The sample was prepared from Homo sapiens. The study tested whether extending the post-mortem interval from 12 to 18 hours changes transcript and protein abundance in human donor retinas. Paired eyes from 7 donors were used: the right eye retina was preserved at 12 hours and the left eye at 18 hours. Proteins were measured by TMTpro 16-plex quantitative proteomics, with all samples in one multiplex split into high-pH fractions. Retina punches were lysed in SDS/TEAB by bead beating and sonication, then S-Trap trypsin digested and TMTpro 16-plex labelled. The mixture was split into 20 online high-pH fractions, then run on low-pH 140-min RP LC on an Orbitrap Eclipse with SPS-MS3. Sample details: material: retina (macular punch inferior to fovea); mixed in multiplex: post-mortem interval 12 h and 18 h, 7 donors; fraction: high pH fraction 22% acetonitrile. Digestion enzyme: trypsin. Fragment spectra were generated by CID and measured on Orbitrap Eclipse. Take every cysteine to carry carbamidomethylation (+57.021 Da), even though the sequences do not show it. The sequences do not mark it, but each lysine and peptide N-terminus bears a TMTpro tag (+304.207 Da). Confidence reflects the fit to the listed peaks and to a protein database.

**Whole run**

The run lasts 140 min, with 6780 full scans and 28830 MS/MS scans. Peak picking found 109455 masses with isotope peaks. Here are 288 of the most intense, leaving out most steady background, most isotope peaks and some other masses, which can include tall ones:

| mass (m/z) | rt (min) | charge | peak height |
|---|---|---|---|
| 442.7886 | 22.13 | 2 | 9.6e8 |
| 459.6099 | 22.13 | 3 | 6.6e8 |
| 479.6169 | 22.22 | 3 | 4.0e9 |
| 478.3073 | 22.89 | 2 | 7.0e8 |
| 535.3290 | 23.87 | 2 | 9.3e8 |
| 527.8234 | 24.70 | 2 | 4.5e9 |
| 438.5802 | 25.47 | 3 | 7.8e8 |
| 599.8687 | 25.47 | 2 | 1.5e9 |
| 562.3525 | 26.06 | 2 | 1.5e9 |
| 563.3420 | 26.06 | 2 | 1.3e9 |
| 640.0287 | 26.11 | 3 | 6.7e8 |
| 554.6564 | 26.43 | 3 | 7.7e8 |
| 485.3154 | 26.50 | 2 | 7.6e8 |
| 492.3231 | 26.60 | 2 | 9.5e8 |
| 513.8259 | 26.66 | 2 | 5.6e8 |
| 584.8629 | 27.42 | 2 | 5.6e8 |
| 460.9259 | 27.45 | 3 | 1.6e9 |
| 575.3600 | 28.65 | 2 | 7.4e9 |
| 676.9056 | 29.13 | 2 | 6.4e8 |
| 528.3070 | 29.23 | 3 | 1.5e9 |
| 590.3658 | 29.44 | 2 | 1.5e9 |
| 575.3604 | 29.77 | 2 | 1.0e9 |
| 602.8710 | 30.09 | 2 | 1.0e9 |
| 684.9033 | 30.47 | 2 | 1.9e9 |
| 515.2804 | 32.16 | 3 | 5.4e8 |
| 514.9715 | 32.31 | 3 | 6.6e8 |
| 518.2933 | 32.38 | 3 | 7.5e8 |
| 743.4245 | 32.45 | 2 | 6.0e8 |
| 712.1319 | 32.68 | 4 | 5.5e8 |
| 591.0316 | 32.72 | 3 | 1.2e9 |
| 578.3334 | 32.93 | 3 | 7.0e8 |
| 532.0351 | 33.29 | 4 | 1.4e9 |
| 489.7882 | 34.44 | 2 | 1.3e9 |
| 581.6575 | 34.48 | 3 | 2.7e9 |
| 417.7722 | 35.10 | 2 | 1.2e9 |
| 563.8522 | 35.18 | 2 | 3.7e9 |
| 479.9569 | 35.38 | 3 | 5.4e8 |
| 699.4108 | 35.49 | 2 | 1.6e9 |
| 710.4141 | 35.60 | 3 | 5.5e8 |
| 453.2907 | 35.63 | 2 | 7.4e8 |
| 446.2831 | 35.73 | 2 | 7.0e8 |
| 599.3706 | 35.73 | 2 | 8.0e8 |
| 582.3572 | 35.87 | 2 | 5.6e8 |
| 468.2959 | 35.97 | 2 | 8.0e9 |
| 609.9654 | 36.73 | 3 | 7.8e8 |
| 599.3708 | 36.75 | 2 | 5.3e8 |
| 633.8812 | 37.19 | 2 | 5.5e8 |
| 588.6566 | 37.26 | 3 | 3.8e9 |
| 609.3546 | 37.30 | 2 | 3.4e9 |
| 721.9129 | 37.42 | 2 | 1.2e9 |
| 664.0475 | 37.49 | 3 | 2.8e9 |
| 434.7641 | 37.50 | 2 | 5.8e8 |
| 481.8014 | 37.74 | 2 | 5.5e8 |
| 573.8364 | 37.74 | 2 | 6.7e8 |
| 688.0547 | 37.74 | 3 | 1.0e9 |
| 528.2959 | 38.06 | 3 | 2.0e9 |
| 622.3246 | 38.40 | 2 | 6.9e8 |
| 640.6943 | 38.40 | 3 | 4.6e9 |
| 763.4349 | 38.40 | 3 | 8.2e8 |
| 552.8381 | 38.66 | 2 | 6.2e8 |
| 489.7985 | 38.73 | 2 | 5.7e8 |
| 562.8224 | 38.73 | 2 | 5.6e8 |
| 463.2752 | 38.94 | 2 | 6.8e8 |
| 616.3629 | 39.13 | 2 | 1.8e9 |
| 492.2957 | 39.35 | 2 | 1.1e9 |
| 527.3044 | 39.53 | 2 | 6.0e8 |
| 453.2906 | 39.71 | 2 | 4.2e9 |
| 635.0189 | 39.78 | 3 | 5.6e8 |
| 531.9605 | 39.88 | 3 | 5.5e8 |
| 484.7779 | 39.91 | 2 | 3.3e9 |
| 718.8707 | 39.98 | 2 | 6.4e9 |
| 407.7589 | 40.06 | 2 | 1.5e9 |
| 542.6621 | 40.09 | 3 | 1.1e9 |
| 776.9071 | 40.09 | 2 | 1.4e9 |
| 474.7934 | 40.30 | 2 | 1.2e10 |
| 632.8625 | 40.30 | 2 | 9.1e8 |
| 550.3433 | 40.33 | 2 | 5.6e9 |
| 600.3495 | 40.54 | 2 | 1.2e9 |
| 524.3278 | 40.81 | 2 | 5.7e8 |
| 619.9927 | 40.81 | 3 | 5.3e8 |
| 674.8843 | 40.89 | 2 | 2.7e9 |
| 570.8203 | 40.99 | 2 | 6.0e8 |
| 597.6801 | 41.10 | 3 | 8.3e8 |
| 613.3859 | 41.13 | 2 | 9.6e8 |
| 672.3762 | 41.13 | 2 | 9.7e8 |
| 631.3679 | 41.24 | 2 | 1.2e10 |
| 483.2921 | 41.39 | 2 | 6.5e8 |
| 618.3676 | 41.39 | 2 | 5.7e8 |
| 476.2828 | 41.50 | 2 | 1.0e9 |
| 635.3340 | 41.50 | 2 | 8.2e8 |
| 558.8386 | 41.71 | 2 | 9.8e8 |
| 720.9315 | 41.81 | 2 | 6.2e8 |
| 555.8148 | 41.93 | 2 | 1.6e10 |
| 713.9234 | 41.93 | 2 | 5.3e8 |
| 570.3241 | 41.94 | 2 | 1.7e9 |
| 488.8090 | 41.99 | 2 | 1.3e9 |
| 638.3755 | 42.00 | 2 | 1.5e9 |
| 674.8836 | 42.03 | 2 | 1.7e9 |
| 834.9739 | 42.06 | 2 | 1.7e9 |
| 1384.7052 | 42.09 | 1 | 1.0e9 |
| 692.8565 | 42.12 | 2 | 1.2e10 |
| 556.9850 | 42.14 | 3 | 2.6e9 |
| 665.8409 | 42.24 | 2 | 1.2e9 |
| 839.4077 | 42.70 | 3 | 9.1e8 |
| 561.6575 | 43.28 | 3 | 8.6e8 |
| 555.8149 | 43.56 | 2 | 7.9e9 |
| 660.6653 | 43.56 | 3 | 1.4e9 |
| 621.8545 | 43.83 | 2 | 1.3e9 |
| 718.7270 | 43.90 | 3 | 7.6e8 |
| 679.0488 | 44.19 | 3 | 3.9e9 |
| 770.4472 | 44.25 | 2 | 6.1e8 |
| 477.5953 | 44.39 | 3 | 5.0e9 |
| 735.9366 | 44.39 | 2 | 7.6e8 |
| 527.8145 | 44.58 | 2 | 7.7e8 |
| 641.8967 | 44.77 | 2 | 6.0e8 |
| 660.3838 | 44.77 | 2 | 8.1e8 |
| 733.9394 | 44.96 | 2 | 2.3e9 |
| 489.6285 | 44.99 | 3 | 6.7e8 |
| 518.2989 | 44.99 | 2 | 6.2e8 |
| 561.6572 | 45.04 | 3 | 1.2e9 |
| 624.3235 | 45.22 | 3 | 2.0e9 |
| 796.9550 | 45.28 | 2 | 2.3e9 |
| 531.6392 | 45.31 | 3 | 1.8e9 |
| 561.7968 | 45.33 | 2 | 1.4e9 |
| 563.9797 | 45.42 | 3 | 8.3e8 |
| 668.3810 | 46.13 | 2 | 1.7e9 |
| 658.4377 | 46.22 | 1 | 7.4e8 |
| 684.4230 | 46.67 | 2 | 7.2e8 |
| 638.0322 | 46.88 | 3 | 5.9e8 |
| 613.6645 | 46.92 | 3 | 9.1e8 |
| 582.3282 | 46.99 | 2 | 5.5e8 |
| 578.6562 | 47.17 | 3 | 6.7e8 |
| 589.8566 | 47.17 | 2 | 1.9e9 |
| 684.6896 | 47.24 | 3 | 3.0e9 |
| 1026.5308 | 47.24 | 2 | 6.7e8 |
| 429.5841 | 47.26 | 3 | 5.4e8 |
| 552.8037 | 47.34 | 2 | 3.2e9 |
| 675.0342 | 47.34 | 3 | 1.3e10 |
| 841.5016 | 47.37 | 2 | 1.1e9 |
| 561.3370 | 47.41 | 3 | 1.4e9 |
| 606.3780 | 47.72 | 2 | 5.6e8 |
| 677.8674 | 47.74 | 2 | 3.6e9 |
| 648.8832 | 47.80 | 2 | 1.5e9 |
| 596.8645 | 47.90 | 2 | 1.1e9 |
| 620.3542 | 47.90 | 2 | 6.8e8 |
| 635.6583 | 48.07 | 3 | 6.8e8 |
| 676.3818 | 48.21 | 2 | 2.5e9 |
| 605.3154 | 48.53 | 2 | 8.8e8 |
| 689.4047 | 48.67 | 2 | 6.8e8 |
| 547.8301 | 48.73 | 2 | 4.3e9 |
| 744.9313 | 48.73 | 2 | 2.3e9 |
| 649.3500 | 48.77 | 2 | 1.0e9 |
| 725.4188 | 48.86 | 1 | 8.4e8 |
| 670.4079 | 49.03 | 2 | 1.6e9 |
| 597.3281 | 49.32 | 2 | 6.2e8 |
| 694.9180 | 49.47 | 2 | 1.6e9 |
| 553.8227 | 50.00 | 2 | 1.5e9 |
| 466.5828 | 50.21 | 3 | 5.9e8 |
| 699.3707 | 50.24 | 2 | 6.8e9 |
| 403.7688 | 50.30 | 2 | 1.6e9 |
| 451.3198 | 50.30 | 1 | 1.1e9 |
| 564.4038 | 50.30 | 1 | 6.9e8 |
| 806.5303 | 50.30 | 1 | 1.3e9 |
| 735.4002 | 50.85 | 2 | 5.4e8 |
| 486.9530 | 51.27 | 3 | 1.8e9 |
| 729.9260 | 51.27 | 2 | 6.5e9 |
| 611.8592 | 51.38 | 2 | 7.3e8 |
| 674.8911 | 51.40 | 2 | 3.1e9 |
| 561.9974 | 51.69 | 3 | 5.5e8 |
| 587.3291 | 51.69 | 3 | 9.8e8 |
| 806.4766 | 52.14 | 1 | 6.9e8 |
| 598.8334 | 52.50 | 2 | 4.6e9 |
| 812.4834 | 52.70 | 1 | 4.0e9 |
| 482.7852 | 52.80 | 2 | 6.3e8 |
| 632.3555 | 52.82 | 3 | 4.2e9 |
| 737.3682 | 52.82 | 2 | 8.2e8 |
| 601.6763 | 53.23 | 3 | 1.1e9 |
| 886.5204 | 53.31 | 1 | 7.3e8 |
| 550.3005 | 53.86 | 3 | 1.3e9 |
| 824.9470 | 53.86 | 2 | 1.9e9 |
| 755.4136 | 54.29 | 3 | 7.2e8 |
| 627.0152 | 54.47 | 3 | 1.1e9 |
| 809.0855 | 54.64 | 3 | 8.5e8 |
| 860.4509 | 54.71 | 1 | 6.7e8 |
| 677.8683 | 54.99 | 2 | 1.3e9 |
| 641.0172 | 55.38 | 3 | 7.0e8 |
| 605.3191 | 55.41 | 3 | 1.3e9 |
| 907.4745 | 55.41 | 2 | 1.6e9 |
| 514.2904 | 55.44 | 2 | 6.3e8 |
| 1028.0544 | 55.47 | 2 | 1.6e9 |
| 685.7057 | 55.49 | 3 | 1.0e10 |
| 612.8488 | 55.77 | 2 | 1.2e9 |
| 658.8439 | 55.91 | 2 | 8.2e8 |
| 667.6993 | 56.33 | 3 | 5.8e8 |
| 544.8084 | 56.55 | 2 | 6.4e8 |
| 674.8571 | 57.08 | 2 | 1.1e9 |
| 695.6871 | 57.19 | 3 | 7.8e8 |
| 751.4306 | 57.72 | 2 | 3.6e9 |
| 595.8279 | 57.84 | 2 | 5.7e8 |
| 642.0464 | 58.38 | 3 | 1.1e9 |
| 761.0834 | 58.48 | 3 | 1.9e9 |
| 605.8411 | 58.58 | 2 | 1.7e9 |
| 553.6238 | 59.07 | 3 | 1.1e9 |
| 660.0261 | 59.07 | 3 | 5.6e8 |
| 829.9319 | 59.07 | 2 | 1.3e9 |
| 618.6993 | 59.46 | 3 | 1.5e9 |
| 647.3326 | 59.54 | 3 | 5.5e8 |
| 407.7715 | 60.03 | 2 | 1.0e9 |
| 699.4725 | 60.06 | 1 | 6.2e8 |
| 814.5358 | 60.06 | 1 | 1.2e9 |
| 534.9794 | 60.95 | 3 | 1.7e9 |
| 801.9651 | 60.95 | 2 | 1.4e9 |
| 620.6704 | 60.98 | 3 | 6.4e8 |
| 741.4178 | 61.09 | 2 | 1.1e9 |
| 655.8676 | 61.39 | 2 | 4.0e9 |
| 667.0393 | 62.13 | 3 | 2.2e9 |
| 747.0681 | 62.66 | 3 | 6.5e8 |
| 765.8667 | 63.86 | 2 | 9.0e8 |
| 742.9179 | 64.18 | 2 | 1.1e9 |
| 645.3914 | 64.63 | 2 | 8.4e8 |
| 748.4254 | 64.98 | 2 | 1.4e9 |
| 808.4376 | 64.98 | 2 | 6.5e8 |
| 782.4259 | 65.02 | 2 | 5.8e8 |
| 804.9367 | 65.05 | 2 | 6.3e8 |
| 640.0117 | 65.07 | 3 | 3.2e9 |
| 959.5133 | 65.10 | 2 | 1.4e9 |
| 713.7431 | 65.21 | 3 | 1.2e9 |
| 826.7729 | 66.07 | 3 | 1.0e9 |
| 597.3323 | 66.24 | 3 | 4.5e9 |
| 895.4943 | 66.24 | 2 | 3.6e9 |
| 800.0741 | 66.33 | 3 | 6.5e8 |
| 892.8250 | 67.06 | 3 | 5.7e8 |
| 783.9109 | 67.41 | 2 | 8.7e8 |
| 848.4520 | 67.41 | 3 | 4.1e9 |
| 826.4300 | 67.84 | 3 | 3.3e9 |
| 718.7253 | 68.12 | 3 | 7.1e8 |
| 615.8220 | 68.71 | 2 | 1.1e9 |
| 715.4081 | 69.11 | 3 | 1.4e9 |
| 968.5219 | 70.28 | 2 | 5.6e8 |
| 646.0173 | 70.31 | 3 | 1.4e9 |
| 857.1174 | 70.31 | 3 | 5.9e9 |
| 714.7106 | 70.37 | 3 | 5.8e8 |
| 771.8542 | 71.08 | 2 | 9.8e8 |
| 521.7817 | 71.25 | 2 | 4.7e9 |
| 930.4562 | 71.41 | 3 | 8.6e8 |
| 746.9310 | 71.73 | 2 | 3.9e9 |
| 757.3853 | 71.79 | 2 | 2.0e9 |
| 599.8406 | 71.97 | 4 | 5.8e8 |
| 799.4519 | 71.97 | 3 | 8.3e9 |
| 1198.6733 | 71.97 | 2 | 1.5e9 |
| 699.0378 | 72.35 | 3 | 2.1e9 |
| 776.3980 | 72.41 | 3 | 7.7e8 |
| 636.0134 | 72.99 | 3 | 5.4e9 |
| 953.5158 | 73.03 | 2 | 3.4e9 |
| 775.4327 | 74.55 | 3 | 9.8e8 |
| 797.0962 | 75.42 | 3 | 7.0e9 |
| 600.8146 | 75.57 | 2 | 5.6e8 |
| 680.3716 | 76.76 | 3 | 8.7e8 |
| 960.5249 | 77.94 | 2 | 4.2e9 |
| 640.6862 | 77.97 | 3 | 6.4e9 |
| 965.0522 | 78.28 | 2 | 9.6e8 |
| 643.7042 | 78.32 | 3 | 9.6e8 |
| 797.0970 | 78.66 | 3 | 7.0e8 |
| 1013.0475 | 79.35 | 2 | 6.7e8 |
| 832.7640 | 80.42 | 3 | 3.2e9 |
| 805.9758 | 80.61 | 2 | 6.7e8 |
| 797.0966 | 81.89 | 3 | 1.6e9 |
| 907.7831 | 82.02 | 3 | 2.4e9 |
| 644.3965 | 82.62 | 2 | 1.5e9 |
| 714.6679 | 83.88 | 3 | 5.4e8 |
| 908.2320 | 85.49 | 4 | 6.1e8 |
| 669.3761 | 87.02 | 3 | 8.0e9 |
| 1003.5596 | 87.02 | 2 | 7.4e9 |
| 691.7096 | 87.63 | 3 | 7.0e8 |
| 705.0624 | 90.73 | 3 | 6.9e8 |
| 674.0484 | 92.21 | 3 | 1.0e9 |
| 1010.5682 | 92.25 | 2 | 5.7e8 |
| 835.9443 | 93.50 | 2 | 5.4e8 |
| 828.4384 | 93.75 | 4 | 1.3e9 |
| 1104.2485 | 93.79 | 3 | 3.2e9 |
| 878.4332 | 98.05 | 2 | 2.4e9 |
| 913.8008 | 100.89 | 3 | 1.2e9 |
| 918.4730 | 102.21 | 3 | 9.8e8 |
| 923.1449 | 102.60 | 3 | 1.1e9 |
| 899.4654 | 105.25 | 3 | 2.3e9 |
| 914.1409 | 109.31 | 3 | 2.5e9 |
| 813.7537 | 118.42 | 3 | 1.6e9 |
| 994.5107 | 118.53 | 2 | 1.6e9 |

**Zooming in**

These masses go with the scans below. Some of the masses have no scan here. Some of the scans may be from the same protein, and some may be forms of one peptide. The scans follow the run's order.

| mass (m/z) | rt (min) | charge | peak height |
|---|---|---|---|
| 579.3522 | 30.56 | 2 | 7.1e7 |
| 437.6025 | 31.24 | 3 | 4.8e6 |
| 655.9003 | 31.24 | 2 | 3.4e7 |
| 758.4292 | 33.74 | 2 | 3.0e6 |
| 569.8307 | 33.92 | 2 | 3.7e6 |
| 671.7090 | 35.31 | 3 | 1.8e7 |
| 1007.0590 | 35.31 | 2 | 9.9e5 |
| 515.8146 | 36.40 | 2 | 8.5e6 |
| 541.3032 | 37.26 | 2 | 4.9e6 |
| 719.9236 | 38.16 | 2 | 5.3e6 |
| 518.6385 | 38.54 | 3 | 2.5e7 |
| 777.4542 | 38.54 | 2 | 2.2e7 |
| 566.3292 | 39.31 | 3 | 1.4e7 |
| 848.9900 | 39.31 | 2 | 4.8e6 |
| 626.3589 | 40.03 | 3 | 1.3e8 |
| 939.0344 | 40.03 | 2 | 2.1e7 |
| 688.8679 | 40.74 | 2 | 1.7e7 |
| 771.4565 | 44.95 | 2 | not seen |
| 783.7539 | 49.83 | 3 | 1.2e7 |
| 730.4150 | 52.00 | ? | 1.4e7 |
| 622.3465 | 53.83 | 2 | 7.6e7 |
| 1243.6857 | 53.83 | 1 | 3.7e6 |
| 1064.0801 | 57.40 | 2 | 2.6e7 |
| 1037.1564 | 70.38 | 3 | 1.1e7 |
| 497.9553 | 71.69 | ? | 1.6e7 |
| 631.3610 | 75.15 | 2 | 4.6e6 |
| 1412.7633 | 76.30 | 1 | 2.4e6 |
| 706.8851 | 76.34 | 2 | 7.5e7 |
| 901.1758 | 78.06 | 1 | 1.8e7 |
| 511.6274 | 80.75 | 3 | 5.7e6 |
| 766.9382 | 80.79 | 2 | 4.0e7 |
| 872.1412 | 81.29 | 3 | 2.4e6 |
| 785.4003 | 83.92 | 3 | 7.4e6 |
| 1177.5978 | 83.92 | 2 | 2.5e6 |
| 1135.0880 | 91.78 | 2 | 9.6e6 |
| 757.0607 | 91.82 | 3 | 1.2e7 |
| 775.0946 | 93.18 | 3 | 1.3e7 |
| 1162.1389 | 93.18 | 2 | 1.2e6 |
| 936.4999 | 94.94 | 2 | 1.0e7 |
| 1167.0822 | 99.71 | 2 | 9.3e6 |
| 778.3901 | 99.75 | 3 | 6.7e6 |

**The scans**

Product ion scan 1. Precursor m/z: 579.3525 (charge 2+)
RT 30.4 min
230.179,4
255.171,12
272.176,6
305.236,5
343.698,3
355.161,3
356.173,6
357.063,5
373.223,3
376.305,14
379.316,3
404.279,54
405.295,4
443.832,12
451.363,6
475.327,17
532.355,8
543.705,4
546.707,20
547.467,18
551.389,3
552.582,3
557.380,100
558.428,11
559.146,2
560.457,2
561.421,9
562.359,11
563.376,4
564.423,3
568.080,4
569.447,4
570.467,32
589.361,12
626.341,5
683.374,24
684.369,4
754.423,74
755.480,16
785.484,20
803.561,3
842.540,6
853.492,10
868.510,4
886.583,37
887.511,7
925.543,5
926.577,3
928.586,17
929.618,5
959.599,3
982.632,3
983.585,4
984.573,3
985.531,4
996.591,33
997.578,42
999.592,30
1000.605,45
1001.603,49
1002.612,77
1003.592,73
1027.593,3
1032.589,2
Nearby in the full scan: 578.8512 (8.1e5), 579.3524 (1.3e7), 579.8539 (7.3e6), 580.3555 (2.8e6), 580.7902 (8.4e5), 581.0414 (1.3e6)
Best candidate: VAGGPVTPR
Probability: 99%
Protein: Retinal rod rhodopsin-sensitive cGMP 3',5'-cyclic phosphodiesterase subunit gamma (PDE6G, P18545)
Marked peaks:
ion	m/z
y2	272.176
y3	373.223
b1	404.279
b2	475.327
b3	532.355
b4	589.361
y6	626.341
y7	683.374
y7+i	684.369
y8	754.423
b6	785.484
b7-H2O	868.510
b8	983.585
b8+i	984.573

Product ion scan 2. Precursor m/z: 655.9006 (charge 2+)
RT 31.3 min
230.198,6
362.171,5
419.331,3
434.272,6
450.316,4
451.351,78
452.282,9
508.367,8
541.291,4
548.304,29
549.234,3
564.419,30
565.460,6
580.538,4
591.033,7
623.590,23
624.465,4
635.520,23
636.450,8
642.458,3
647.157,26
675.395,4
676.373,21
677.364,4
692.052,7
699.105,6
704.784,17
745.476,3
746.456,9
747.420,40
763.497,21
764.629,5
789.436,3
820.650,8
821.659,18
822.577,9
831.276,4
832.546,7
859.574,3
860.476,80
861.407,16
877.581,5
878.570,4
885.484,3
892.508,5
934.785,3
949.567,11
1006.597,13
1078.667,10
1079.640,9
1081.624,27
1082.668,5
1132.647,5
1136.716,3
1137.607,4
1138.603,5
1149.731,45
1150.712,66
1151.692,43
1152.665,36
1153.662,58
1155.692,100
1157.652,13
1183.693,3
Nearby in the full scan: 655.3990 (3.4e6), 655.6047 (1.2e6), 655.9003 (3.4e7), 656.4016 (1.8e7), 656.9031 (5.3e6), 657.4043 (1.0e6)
Best candidate: GGEQAIK
Probability: 85%
Could also be: something unlisted - 15%
Marked peaks:
ion	m/z
b3	548.304
y2	564.419
b4	676.373
y4-NH3	746.456
b5	747.420
y4	763.497
b6	860.476
y5	892.508
y6	949.567

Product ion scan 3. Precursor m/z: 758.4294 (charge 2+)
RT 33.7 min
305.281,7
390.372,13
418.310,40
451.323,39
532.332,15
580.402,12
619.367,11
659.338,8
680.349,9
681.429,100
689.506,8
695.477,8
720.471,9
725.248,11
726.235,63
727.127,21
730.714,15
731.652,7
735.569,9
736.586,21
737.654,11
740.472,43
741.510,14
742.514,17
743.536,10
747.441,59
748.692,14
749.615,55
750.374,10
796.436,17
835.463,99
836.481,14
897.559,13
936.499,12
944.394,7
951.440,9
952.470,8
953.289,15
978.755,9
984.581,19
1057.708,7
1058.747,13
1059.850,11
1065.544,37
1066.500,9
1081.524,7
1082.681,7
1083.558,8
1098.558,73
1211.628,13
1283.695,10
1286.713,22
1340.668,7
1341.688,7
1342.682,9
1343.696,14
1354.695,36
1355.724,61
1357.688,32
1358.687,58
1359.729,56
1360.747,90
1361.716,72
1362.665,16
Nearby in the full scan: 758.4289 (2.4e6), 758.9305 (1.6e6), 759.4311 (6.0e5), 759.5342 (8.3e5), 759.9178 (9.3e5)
Best candidate: INSTDTEK
Probability: 99%
Protein: Solute carrier family 12 member 5 (SLC12A5, Q9H2X9)
Marked peaks:
ion	m/z
b1	418.310
y1	451.323
b2	532.332
b3	619.367
y3	681.429
y4	796.436
b5	835.463
b6	936.499
b7	1065.544
y7-NH3	1081.524
y7	1098.558

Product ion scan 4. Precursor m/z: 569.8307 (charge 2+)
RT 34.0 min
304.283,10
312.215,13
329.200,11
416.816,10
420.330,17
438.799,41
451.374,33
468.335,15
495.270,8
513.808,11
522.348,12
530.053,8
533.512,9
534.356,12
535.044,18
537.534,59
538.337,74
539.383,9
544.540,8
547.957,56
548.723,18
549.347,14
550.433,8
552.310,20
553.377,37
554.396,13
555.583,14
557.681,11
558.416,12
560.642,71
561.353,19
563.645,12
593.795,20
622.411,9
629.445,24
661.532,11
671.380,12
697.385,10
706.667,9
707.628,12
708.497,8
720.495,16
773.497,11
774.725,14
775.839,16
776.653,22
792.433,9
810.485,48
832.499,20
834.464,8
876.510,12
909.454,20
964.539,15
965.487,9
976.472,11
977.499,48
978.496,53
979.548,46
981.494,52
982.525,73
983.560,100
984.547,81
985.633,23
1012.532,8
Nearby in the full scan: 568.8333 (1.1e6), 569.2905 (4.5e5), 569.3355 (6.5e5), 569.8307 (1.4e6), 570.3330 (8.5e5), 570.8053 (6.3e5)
Best candidate: YQTLPGR
Probability: 90%
Protein: Pleckstrin homology domain-containing family A member 7 (PLEKHA7, Q6IQ23)
Marked peaks:
ion	m/z
y3	329.200
y6	671.380
b3	697.385
b4-H2O	792.433
b4	810.485
b6	964.539

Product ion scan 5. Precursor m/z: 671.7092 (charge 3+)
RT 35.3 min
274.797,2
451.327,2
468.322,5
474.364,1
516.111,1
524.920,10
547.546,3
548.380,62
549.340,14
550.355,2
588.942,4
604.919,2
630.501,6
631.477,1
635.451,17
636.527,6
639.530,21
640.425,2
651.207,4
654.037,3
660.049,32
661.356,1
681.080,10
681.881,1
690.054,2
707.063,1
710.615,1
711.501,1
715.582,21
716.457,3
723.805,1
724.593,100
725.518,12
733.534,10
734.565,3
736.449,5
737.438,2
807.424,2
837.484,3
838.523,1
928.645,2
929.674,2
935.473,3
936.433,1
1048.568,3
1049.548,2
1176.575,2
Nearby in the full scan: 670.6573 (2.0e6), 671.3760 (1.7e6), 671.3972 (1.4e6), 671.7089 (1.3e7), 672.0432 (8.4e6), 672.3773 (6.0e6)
Best candidate: EGSTQQLQTTSPK
Probability: 99%
Protein: RNA-binding protein 26 (RBM26, Q5T8P6)
Marked peaks:
ion	m/z
y1	451.327
y2	548.380
b4-H2O	661.356
y4	736.449
b5	807.424
y5	837.484
b6	935.473
b7	1048.568
b8	1176.575

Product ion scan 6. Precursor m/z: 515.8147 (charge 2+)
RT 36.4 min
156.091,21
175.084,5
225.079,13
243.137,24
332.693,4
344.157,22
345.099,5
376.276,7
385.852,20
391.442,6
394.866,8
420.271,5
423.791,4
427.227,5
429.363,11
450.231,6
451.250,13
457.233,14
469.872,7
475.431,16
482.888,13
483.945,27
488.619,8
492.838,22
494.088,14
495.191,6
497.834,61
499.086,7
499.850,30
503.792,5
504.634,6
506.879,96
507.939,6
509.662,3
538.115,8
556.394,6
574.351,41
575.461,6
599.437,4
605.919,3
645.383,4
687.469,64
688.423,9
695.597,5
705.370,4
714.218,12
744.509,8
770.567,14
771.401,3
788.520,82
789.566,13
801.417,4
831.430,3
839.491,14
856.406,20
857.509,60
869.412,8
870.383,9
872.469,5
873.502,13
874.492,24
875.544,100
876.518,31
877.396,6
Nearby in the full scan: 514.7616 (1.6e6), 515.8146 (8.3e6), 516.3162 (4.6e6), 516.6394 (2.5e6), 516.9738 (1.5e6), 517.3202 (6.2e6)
Best candidate: AVVLTSH
Probability: 95%
Protein: Retinal-specific phospholipid-transporting ATPase ABCA4 (ABCA4, P78363)
Marked peaks:
ion	m/z
y3	344.157
y4	457.233
b4	687.469
b5	788.520
b6	875.544

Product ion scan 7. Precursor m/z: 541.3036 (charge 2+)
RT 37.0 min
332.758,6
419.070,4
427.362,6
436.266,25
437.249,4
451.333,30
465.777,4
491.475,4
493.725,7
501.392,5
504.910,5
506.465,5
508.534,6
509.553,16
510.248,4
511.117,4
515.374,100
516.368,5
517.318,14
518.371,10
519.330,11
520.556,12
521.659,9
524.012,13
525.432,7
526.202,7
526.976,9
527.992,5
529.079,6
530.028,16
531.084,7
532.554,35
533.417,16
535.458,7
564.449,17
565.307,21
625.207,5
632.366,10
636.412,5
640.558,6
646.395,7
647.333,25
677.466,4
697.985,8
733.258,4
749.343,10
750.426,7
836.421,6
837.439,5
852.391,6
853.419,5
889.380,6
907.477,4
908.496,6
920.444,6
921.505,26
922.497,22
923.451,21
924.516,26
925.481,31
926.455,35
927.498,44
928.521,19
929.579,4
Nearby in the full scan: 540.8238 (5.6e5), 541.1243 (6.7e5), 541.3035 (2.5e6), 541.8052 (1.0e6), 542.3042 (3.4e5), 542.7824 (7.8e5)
Best candidate: MEALSAR
Probability: 75%
Could also be: METGALR - 15%
Protein: Calmodulin-regulated spectrin-associated protein 1 (CAMSAP1, Q5T5Y3), if the peptide is right
Marked peaks (first sequence):
ion	m/z
b1	436.266
y5	517.318
b2	565.307
b5	836.421
b6	907.477

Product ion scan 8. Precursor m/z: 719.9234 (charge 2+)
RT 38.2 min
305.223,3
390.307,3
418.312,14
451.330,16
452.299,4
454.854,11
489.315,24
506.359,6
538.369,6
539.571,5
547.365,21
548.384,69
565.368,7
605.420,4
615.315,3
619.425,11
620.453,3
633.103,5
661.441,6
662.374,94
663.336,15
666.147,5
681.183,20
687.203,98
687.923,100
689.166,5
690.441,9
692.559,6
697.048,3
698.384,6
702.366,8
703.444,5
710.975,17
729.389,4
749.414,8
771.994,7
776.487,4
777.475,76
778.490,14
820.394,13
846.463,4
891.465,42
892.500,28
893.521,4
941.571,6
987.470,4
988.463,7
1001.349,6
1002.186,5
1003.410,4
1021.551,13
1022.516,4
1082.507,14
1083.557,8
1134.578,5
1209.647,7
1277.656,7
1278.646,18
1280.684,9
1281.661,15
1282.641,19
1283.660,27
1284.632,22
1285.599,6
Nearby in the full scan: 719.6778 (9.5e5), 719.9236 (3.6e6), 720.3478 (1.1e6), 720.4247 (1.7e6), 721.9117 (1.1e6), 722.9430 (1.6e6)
Best candidate: LEN(deam)SAAPK
Probability: 99%
Protein: Splicing factor 3B subunit 2 (SF3B2, Q13435)
Marked peaks:
ion	m/z
a1	390.307
b1	418.312
y1	451.330
b2	547.365
y2	548.384
y3	619.425
b3	662.374
y4	690.441
b4	749.414
y5	777.475
y5+i	778.490
b6	891.465
y6	892.500
y7	1021.551

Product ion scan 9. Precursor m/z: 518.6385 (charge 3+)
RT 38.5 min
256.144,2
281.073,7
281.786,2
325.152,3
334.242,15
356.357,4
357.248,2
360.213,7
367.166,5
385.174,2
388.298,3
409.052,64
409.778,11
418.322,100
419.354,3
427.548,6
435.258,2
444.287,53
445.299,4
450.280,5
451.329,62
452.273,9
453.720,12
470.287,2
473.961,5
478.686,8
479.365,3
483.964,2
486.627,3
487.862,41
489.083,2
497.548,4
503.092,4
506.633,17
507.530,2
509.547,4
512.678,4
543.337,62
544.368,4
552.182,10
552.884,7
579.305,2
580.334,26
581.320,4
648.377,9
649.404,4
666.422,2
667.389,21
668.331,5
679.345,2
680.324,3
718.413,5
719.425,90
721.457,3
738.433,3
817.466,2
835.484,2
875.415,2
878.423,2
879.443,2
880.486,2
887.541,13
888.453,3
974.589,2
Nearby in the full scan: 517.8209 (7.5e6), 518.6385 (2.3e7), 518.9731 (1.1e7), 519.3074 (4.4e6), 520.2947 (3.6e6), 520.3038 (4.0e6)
Best candidate: ITEAPASEK
Probability: 99%
Protein: High mobility group nucleosome-binding domain-containing protein 5 (HMGN5, P82970)
Marked peaks:
ion	m/z
internal-PASE	385.174
y1	451.329
b3	648.377
y3-H2O	649.404
y3	667.389
b4	719.425
y4	738.433
y5-H2O	817.466
y5	835.484
b6	887.541

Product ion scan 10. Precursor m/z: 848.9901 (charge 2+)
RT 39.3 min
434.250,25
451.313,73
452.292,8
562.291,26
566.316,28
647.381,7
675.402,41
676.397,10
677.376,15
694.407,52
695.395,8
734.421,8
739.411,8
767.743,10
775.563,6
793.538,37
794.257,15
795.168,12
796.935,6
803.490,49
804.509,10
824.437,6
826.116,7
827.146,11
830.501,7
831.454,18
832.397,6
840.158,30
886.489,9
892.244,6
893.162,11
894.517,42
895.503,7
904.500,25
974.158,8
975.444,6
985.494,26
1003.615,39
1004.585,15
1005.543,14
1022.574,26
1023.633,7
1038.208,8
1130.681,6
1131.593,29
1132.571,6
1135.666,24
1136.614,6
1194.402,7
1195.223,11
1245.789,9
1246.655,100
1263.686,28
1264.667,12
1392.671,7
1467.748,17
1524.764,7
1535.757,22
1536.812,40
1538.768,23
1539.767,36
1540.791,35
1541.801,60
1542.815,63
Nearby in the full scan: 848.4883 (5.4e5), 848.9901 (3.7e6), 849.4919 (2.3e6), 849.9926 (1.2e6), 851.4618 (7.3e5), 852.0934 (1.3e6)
Best candidate: EQLQTVQDK
Probability: 99%
Protein: Ankyrin-2 (ANK2, Q01484)
Marked peaks:
ion	m/z
b1	434.250
y1	451.313
b2	562.291
a3	647.381
b3	675.402
y3-H2O	676.397
y3-NH3	677.376
y3	694.407
b4	803.490
b5-H2O	886.489
y5	894.517
b5	904.500
y6-H2O	1004.585
y6-NH3	1005.543
y6	1022.574
b7	1131.593
y7	1135.666
b8	1246.655
y8	1263.686

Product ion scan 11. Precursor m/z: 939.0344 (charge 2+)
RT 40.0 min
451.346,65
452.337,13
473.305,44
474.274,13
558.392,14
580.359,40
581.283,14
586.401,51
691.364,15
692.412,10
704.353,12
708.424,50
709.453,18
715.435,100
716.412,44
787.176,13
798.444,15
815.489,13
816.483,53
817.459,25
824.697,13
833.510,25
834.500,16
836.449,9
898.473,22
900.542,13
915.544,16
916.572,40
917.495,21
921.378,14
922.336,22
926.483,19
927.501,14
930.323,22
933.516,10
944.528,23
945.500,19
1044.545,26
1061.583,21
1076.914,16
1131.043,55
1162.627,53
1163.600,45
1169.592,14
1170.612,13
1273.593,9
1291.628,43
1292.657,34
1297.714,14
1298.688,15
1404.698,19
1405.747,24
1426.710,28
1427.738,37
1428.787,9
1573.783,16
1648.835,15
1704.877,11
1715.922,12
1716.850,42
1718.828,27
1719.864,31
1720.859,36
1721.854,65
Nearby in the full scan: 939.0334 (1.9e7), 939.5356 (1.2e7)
Best candidate: PALETQPQQEK
Probability: 99%
Protein: Soluble lamin-associated protein of 75 kDa (FAM169A, Q9Y6X4)
Marked peaks:
ion	m/z
b2	473.305
a3	558.392
y2	580.359
b3	586.401
y3-NH3	691.364
y3	708.424
b4	715.435
b5-H2O	798.444
b5	816.483
y4	836.449
y5-H2O	915.544
b6-NH3	927.501
y5	933.516
b6	944.528
y6-NH3	1044.545
y6	1061.583
y7	1162.627
y8	1291.628
b9	1297.714
b10	1426.710

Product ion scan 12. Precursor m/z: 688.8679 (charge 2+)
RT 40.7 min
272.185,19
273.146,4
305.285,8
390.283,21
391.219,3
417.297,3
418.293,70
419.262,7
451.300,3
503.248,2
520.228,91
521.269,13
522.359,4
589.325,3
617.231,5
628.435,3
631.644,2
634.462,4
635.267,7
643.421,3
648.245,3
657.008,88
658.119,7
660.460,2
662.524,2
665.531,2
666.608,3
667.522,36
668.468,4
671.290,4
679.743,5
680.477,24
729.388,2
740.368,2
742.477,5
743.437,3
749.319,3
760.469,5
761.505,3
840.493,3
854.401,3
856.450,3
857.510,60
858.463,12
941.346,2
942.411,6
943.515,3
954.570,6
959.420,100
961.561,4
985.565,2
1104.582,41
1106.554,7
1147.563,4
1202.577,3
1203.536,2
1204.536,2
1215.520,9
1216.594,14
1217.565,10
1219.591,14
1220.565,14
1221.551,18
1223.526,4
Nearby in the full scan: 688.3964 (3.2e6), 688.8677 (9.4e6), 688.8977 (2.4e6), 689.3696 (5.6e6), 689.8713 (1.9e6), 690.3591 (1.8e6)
Best candidate: IPLNN(deam)GAGCR
Probability: 99%
Protein: Endoplasmic reticulum-Golgi intermediate compartment protein 1 (ERGIC1, Q969X5)
Marked peaks:
ion	m/z
b1	418.293
y5	520.228
b3	628.435
y6	635.267
b4	742.477
y7	749.319
b5-NH3	840.493
b5	857.510
y9-NH3	942.411
y9	959.420
b7	985.565
b9	1202.577

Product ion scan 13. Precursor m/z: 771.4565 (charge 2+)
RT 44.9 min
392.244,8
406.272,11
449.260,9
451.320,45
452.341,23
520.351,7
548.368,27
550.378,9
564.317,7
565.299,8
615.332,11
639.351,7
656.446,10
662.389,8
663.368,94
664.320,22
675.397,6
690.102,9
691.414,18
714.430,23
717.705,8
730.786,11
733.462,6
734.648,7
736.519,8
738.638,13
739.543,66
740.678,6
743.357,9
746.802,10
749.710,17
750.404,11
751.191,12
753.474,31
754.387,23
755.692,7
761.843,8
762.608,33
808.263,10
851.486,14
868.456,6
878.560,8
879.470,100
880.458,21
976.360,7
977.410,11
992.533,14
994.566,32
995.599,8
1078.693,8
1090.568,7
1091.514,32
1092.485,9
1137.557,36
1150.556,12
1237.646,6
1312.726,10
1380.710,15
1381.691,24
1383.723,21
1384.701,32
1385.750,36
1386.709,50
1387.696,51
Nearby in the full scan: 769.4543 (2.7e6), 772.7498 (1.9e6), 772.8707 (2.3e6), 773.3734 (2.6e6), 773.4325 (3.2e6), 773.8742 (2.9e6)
Best candidate: SGVN(deam)SELVK
Probability: 98%
Protein: Protein DEK (DEK, P35659)
Marked peaks:
ion	m/z
b1	392.244
b2	449.260
y1	451.320
a3	520.351
y2	550.378
b4	663.368
b5	750.404
b6	879.470
b7	992.533
y6	994.566

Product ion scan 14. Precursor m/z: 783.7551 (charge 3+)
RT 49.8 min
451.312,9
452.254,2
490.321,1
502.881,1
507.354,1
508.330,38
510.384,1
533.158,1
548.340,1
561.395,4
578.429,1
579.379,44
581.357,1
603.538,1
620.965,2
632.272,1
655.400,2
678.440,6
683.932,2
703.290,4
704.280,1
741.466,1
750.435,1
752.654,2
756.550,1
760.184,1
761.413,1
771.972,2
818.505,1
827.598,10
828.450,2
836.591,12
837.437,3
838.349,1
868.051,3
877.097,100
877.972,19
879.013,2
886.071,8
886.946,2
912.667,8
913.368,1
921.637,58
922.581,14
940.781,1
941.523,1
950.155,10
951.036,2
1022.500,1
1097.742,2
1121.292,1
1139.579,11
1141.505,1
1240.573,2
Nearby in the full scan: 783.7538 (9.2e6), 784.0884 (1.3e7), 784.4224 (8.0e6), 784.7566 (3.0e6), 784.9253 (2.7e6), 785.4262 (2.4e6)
Best candidate: M(ox)LTGDTTVTSGDATVAGK
Probability: 90%
Protein: Retinal-specific phospholipid-transporting ATPase ABCA4 (ABCA4, P78363)
Marked peaks:
ion	m/z
y1	451.312
b1	452.254
y2-H2O	490.321
y2	508.330
y3	579.379
y4	678.440
b7-H2O	1022.500
b8	1139.579

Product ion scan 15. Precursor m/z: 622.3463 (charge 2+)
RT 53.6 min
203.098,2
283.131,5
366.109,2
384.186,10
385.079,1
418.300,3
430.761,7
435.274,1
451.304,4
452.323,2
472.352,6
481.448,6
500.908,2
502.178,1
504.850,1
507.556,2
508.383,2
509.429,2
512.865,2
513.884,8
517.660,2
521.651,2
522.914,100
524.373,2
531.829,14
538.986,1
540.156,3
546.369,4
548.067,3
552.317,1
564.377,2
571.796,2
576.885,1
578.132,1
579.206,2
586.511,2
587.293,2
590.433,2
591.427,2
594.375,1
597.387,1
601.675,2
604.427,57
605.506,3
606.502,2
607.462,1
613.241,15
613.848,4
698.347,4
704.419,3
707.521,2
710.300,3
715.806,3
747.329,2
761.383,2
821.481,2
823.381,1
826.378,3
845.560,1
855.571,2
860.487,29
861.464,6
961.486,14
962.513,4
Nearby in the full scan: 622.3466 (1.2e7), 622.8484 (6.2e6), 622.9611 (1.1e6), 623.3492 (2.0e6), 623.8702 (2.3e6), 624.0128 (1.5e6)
Best candidate: LQGTGVTTY
Probability: 99%
Protein: Retinol dehydrogenase 12 (RDH12, Q96NR8)
Marked peaks:
ion	m/z
y2	283.131
y3	384.186
b1	418.300
b2	546.369
precursor-NH3^2	613.848
y7	698.347
b4	704.419
y8	826.378
b6	860.487

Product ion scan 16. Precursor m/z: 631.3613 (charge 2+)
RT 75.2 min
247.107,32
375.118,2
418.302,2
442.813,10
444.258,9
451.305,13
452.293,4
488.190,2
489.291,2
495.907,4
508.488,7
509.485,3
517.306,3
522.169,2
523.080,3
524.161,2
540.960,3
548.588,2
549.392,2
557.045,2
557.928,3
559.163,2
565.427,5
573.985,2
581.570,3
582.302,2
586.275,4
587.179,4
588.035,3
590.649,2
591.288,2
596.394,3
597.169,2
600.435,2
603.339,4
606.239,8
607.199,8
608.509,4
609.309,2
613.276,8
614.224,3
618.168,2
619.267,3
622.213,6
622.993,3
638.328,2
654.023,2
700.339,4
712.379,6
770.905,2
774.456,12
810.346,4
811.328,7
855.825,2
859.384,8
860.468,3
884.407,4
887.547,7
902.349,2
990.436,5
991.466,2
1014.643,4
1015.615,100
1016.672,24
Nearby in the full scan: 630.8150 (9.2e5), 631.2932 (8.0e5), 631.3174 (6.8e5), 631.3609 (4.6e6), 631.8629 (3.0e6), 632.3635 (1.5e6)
Best candidate: IAEGVLQPM
Probability: 98%
Protein: Unconventional myosin-Vb (MYO5B, Q9ULV0)
Marked peaks:
ion	m/z
y2	247.107
b1	418.302
b5	774.456
b6	887.547
b7	1015.615

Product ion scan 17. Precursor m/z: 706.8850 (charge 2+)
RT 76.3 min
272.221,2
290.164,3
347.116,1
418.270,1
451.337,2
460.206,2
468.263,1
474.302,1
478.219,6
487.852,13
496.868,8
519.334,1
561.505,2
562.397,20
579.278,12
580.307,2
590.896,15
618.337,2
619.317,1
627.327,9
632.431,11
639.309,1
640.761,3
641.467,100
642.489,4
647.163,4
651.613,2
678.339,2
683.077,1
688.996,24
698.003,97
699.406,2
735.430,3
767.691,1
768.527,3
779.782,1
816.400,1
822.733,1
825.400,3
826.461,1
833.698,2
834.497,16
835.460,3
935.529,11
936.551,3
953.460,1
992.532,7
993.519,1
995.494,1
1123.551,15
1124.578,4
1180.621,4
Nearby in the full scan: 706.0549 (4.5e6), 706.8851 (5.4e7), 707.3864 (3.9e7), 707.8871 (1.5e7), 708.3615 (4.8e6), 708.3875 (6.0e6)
Best candidate: LTSEVTGMGTL
Probability: 99%
Protein: Poly(rC)-binding protein 3 (PCBP3, P57721)
Marked peaks:
ion	m/z
y3	290.164
y5-H2O	460.206
y5	478.219
b2	519.334
y6	579.278
y7	678.339
b4	735.430
b5	834.497
b6	935.529
b7	992.532
b7+i	993.519
y10	995.494
b8	1123.551
b9	1180.621

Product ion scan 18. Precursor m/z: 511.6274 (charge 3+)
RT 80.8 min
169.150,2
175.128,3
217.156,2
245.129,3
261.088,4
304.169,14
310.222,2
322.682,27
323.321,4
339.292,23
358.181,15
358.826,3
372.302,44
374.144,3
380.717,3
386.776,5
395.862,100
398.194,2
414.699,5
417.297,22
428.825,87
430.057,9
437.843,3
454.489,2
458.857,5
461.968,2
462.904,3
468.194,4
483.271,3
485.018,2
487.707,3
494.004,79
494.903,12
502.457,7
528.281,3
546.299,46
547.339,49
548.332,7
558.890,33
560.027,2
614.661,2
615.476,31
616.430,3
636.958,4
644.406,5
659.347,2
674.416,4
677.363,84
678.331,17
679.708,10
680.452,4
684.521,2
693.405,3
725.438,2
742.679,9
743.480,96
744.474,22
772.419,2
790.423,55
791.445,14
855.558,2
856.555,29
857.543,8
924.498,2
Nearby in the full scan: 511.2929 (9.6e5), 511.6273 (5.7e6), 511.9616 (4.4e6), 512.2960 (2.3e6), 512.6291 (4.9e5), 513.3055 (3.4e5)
Best candidate: LEPVIMELER
Probability: 99%
Protein: 6-phosphofructo-2-kinase/fructose-2,6-bisphosphatase 2 (PFKFB2, O60825) (or a close relative)
Marked peaks:
ion	m/z
y1	175.128
y2	304.169
internal-PVI	310.222
y4-H2O	528.281
y4	546.299
b2	547.339
a3	616.430
b3	644.406
y5-H2O	659.347
y5	677.363
b4	743.480
b4+i	744.474
y6-H2O	772.419
y6	790.423
b5	856.555

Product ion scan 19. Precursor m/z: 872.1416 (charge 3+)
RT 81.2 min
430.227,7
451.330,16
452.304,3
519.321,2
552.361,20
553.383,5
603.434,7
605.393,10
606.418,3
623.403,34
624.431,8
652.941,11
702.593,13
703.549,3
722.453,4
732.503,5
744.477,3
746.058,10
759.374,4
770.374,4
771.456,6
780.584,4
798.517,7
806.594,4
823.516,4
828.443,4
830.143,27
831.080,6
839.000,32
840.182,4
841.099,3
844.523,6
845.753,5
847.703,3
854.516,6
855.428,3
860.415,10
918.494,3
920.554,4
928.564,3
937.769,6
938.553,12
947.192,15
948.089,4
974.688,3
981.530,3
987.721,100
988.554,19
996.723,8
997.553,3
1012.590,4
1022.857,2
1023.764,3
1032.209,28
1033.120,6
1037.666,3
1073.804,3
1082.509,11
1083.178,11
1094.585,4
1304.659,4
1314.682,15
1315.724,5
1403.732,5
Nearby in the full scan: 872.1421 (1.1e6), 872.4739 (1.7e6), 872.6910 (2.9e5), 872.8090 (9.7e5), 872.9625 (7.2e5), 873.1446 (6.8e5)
Best candidate: EQAN(deam)AVSEAVVSSVN(deam)TVATK
Probability: 80%
Could also be: EQ(deam)ANAVSEAVVSSVN(deam)TVATK - 15%
Protein: Gamma-synuclein (SNCG, O76070)
Marked peaks (first sequence):
ion	m/z
y1	451.330
y7^2	519.321
y2	552.361
y3-H2O	605.393
y3	623.403
y4	722.453
y5	823.516
b6	918.494
y6-H2O	920.554
y6	938.553
b10	1304.659
b11	1403.732

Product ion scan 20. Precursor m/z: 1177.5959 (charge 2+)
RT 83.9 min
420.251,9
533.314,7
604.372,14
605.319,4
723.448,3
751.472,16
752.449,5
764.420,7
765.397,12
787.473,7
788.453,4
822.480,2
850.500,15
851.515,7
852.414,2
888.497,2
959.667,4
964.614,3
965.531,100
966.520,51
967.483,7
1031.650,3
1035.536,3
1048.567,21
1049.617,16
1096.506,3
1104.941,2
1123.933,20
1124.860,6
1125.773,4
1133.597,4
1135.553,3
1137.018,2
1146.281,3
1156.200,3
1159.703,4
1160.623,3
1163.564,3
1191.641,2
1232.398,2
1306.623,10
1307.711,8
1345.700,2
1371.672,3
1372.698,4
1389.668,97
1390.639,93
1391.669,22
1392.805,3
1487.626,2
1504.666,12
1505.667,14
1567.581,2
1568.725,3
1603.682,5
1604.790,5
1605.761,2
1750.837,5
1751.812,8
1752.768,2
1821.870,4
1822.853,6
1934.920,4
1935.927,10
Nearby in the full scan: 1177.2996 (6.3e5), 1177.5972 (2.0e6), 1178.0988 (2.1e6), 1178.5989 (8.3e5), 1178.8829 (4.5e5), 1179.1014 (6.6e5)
Best candidate: DLAFVDPEDCTPLSTITR
Probability: 99%
Protein: Metal transporter CNNM3 (CNNM3, Q8NE01)
Marked peaks:
ion	m/z
b1	420.251
b2	533.314
b3	604.372
y7	787.473
b5	850.500
b5+i	851.515
y8	888.497
b6	965.531
b6+i	966.520
y9	1048.567
y10	1163.564
b8	1191.641
b9	1306.623
y12-H2O	1371.672
y12-H2O+i	1372.698
y12	1389.668
y13-NH3	1487.626
y13	1504.666
y13+i	1505.667
y15	1750.837
y15+i	1751.812
y16	1821.870
y16+i	1822.853
y17	1934.920

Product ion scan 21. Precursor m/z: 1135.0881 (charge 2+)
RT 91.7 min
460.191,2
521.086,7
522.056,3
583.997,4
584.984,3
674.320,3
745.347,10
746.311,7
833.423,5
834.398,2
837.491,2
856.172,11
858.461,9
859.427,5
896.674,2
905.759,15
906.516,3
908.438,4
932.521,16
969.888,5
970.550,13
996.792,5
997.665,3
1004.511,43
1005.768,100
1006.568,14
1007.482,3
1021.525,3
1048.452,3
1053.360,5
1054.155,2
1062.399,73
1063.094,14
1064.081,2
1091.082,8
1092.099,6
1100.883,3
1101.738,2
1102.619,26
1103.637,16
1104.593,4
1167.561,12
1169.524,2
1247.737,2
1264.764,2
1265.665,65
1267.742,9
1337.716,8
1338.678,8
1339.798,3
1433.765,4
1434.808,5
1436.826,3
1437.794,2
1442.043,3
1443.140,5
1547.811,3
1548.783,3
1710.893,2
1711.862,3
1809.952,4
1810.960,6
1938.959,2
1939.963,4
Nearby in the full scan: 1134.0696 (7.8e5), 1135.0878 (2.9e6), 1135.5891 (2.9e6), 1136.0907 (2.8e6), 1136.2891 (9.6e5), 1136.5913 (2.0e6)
Best candidate: LDN(deam)GQVGLYPANYVEAIQ
Probability: 85%
Could also be: something unlisted - 15%
Protein: Protein kinase C and casein kinase substrate in neurons protein 2 (PACSIN2, Q9UNF0)
Marked peaks:
ion	m/z
internal-PANYVE	674.320
b5	833.423
b6	932.521
y9	1004.511
b8	1102.619
b8+i	1103.637
y10	1167.561
b9	1265.665
y12	1337.716
b11	1433.765
b12	1547.811
b13	1710.893
b14	1809.952
b14+i	1810.960
b15	1938.959
b15+i	1939.963

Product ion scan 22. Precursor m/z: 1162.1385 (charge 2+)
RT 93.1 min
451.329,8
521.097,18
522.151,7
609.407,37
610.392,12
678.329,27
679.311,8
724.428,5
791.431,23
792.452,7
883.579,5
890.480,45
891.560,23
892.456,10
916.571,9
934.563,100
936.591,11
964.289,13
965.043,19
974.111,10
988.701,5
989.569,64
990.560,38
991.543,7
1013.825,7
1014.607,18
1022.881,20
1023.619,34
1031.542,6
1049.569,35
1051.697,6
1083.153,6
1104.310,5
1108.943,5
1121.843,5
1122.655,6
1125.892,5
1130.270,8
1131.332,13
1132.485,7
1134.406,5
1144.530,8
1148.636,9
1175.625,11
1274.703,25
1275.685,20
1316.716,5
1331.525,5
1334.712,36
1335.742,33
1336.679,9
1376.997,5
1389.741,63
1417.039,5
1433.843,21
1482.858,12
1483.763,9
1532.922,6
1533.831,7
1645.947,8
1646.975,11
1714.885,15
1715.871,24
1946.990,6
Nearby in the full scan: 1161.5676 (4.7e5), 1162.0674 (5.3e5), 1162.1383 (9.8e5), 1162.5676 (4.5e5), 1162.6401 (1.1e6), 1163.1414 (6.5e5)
Best candidate: EEDLVVWVDPLDGTK
Probability: 99%
Protein: 3'(2'),5'-bisphosphate nucleotidase 1 (BPNT1, O95861)
Marked peaks:
ion	m/z
y1	451.329
y3	609.407
b3	678.329
y4	724.428
b4	791.431
b5	890.480
y6-H2O	916.571
y6	934.563
b6	989.569
b6+i	990.560
y7-H2O	1031.542
y7	1049.569
y8	1148.636
b7	1175.625
b8	1274.703
b8+i	1275.685
y9-H2O	1316.716
y9	1334.712
b9	1389.741
y10	1433.843
y11	1532.922
y12	1645.947
y12+i	1646.975
b12	1714.885
b12+i	1715.871

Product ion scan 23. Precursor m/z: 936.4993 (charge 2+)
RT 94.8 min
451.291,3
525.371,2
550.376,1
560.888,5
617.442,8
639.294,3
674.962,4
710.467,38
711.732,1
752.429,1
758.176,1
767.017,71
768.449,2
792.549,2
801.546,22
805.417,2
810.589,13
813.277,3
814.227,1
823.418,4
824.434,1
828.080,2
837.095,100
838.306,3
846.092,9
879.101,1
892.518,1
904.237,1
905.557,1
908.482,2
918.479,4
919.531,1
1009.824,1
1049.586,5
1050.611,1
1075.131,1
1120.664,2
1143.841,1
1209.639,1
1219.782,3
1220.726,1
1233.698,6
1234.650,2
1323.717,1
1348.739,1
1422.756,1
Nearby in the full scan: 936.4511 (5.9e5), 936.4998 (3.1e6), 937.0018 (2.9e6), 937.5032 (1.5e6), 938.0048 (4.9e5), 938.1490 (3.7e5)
Best candidate: STQDTVIALDALSAY
Probability: 60%
Could also be: something unlisted - 40%
Protein: Complement C4-A (C4A, P0C0L4) (or a close relative), if the peptide is right
Marked peaks:
ion	m/z
y6	639.294
y8-H2O	805.417
y8	823.418
y8+i	824.434
b6-H2O	918.479
b7	1049.586
b9	1233.698
b10	1348.739

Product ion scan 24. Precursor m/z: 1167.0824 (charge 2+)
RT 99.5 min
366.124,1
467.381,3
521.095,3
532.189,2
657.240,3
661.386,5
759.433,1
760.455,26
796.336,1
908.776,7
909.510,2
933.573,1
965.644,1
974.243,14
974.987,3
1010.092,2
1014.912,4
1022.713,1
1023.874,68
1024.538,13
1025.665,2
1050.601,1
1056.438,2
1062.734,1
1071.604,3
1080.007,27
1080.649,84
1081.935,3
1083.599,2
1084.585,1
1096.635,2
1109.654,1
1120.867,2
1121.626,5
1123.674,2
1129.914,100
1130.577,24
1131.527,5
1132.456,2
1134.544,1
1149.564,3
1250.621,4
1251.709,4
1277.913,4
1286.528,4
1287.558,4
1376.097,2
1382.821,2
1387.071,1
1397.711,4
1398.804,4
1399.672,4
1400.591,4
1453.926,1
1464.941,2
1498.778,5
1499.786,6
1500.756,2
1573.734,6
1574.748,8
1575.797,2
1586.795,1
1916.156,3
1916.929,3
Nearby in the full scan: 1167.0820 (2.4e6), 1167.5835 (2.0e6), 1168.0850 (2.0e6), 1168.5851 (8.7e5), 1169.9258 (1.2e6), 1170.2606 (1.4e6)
Best candidate: NLEVPTYEFTSDDMVIVG
Probability: 90%
Protein: Putative cytochrome b-c1 complex subunit Rieske-like protein 1 (UQCRFS1P1, P0C7P4) (or a close relative)
Marked peaks:
ion	m/z
b3	661.386
b4	760.455
b7	1121.626
b8	1250.621
b9	1397.711
b10	1498.778
b10+i	1499.786
y14	1573.734
y14+i	1574.748

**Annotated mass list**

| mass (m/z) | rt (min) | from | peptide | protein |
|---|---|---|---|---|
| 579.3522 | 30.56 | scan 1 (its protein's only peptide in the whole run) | VAGGPVTPR | PDE6G (rests on one peptide) |
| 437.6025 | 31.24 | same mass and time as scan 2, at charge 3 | GGEQAIK | - |
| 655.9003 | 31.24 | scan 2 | GGEQAIK | - |
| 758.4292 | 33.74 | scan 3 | INSTDTEK | SLC12A5 |
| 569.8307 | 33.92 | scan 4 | YQTLPGR | PLEKHA7 |
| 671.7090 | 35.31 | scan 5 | EGSTQQLQTTSPK | RBM26 |
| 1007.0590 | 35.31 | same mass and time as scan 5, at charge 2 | EGSTQQLQTTSPK | RBM26 |
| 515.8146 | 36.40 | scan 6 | AVVLTSH | ABCA4 |
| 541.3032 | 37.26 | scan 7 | MEALSAR (uncertain) | CAMSAP1, if the peptide is right |
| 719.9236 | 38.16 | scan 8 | LEN(deam)SAAPK | SF3B2 |
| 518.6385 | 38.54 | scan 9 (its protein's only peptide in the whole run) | ITEAPASEK | HMGN5 (rests on one peptide) |
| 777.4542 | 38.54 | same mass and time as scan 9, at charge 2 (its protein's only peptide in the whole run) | ITEAPASEK | HMGN5 (rests on one peptide) |
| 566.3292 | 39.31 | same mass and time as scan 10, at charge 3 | EQLQTVQDK | ANK2 |
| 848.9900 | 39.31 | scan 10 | EQLQTVQDK | ANK2 |
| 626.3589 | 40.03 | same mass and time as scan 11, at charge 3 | PALETQPQQEK | FAM169A |
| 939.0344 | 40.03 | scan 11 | PALETQPQQEK | FAM169A |
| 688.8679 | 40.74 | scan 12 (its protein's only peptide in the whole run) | IPLNN(deam)GAGCR | ERGIC1 (rests on one peptide) |
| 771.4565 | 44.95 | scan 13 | SGVN(deam)SELVK | DEK |
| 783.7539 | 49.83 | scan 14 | M(ox)LTGDTTVTSGDATVAGK | ABCA4 |
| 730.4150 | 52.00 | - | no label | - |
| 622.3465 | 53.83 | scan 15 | LQGTGVTTY | RDH12 |
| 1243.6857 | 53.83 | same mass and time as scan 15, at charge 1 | LQGTGVTTY | RDH12 |
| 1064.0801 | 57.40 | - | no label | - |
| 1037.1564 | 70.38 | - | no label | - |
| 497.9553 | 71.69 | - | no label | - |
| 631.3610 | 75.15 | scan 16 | IAEGVLQPM | MYO5B |
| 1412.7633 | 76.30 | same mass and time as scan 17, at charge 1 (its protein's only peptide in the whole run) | LTSEVTGMGTL | PCBP3 (rests on one peptide) |
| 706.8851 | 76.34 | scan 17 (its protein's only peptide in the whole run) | LTSEVTGMGTL | PCBP3 (rests on one peptide) |
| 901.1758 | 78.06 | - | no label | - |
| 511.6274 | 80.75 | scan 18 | LEPVIMELER | PFKFB2 (or a close relative) |
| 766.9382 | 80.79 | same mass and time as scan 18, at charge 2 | LEPVIMELER | PFKFB2 (or a close relative) |
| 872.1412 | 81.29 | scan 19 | EQAN(deam)AVSEAVVSSVN(deam)TVATK (site uncertain) | SNCG |
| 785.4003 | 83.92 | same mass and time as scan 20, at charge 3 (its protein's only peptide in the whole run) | DLAFVDPEDCTPLSTITR | CNNM3 (rests on one peptide) |
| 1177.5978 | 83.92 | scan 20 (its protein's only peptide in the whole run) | DLAFVDPEDCTPLSTITR | CNNM3 (rests on one peptide) |
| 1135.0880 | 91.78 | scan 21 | LDN(deam)GQVGLYPANYVEAIQ | PACSIN2 |
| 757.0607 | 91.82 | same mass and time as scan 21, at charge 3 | LDN(deam)GQVGLYPANYVEAIQ | PACSIN2 |
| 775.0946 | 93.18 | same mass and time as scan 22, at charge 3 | EEDLVVWVDPLDGTK | BPNT1 |
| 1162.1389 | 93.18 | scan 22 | EEDLVVWVDPLDGTK | BPNT1 |
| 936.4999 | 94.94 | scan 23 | STQDTVIALDALSAY (uncertain) | C4A (or a close relative), if the peptide is right |
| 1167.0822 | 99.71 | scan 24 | NLEVPTYEFTSDDMVIVG | UQCRFS1P1 (or a close relative) |
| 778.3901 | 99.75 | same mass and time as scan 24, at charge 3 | NLEVPTYEFTSDDMVIVG | UQCRFS1P1 (or a close relative) |

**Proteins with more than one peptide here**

- Scans 6 and 14: 2 peptides of Retinal-specific phospholipid-transporting ATPase ABCA4 (ABCA4, P78363). These scans cover residues 1984-2001 and 2122-2128 of its 2273 residues.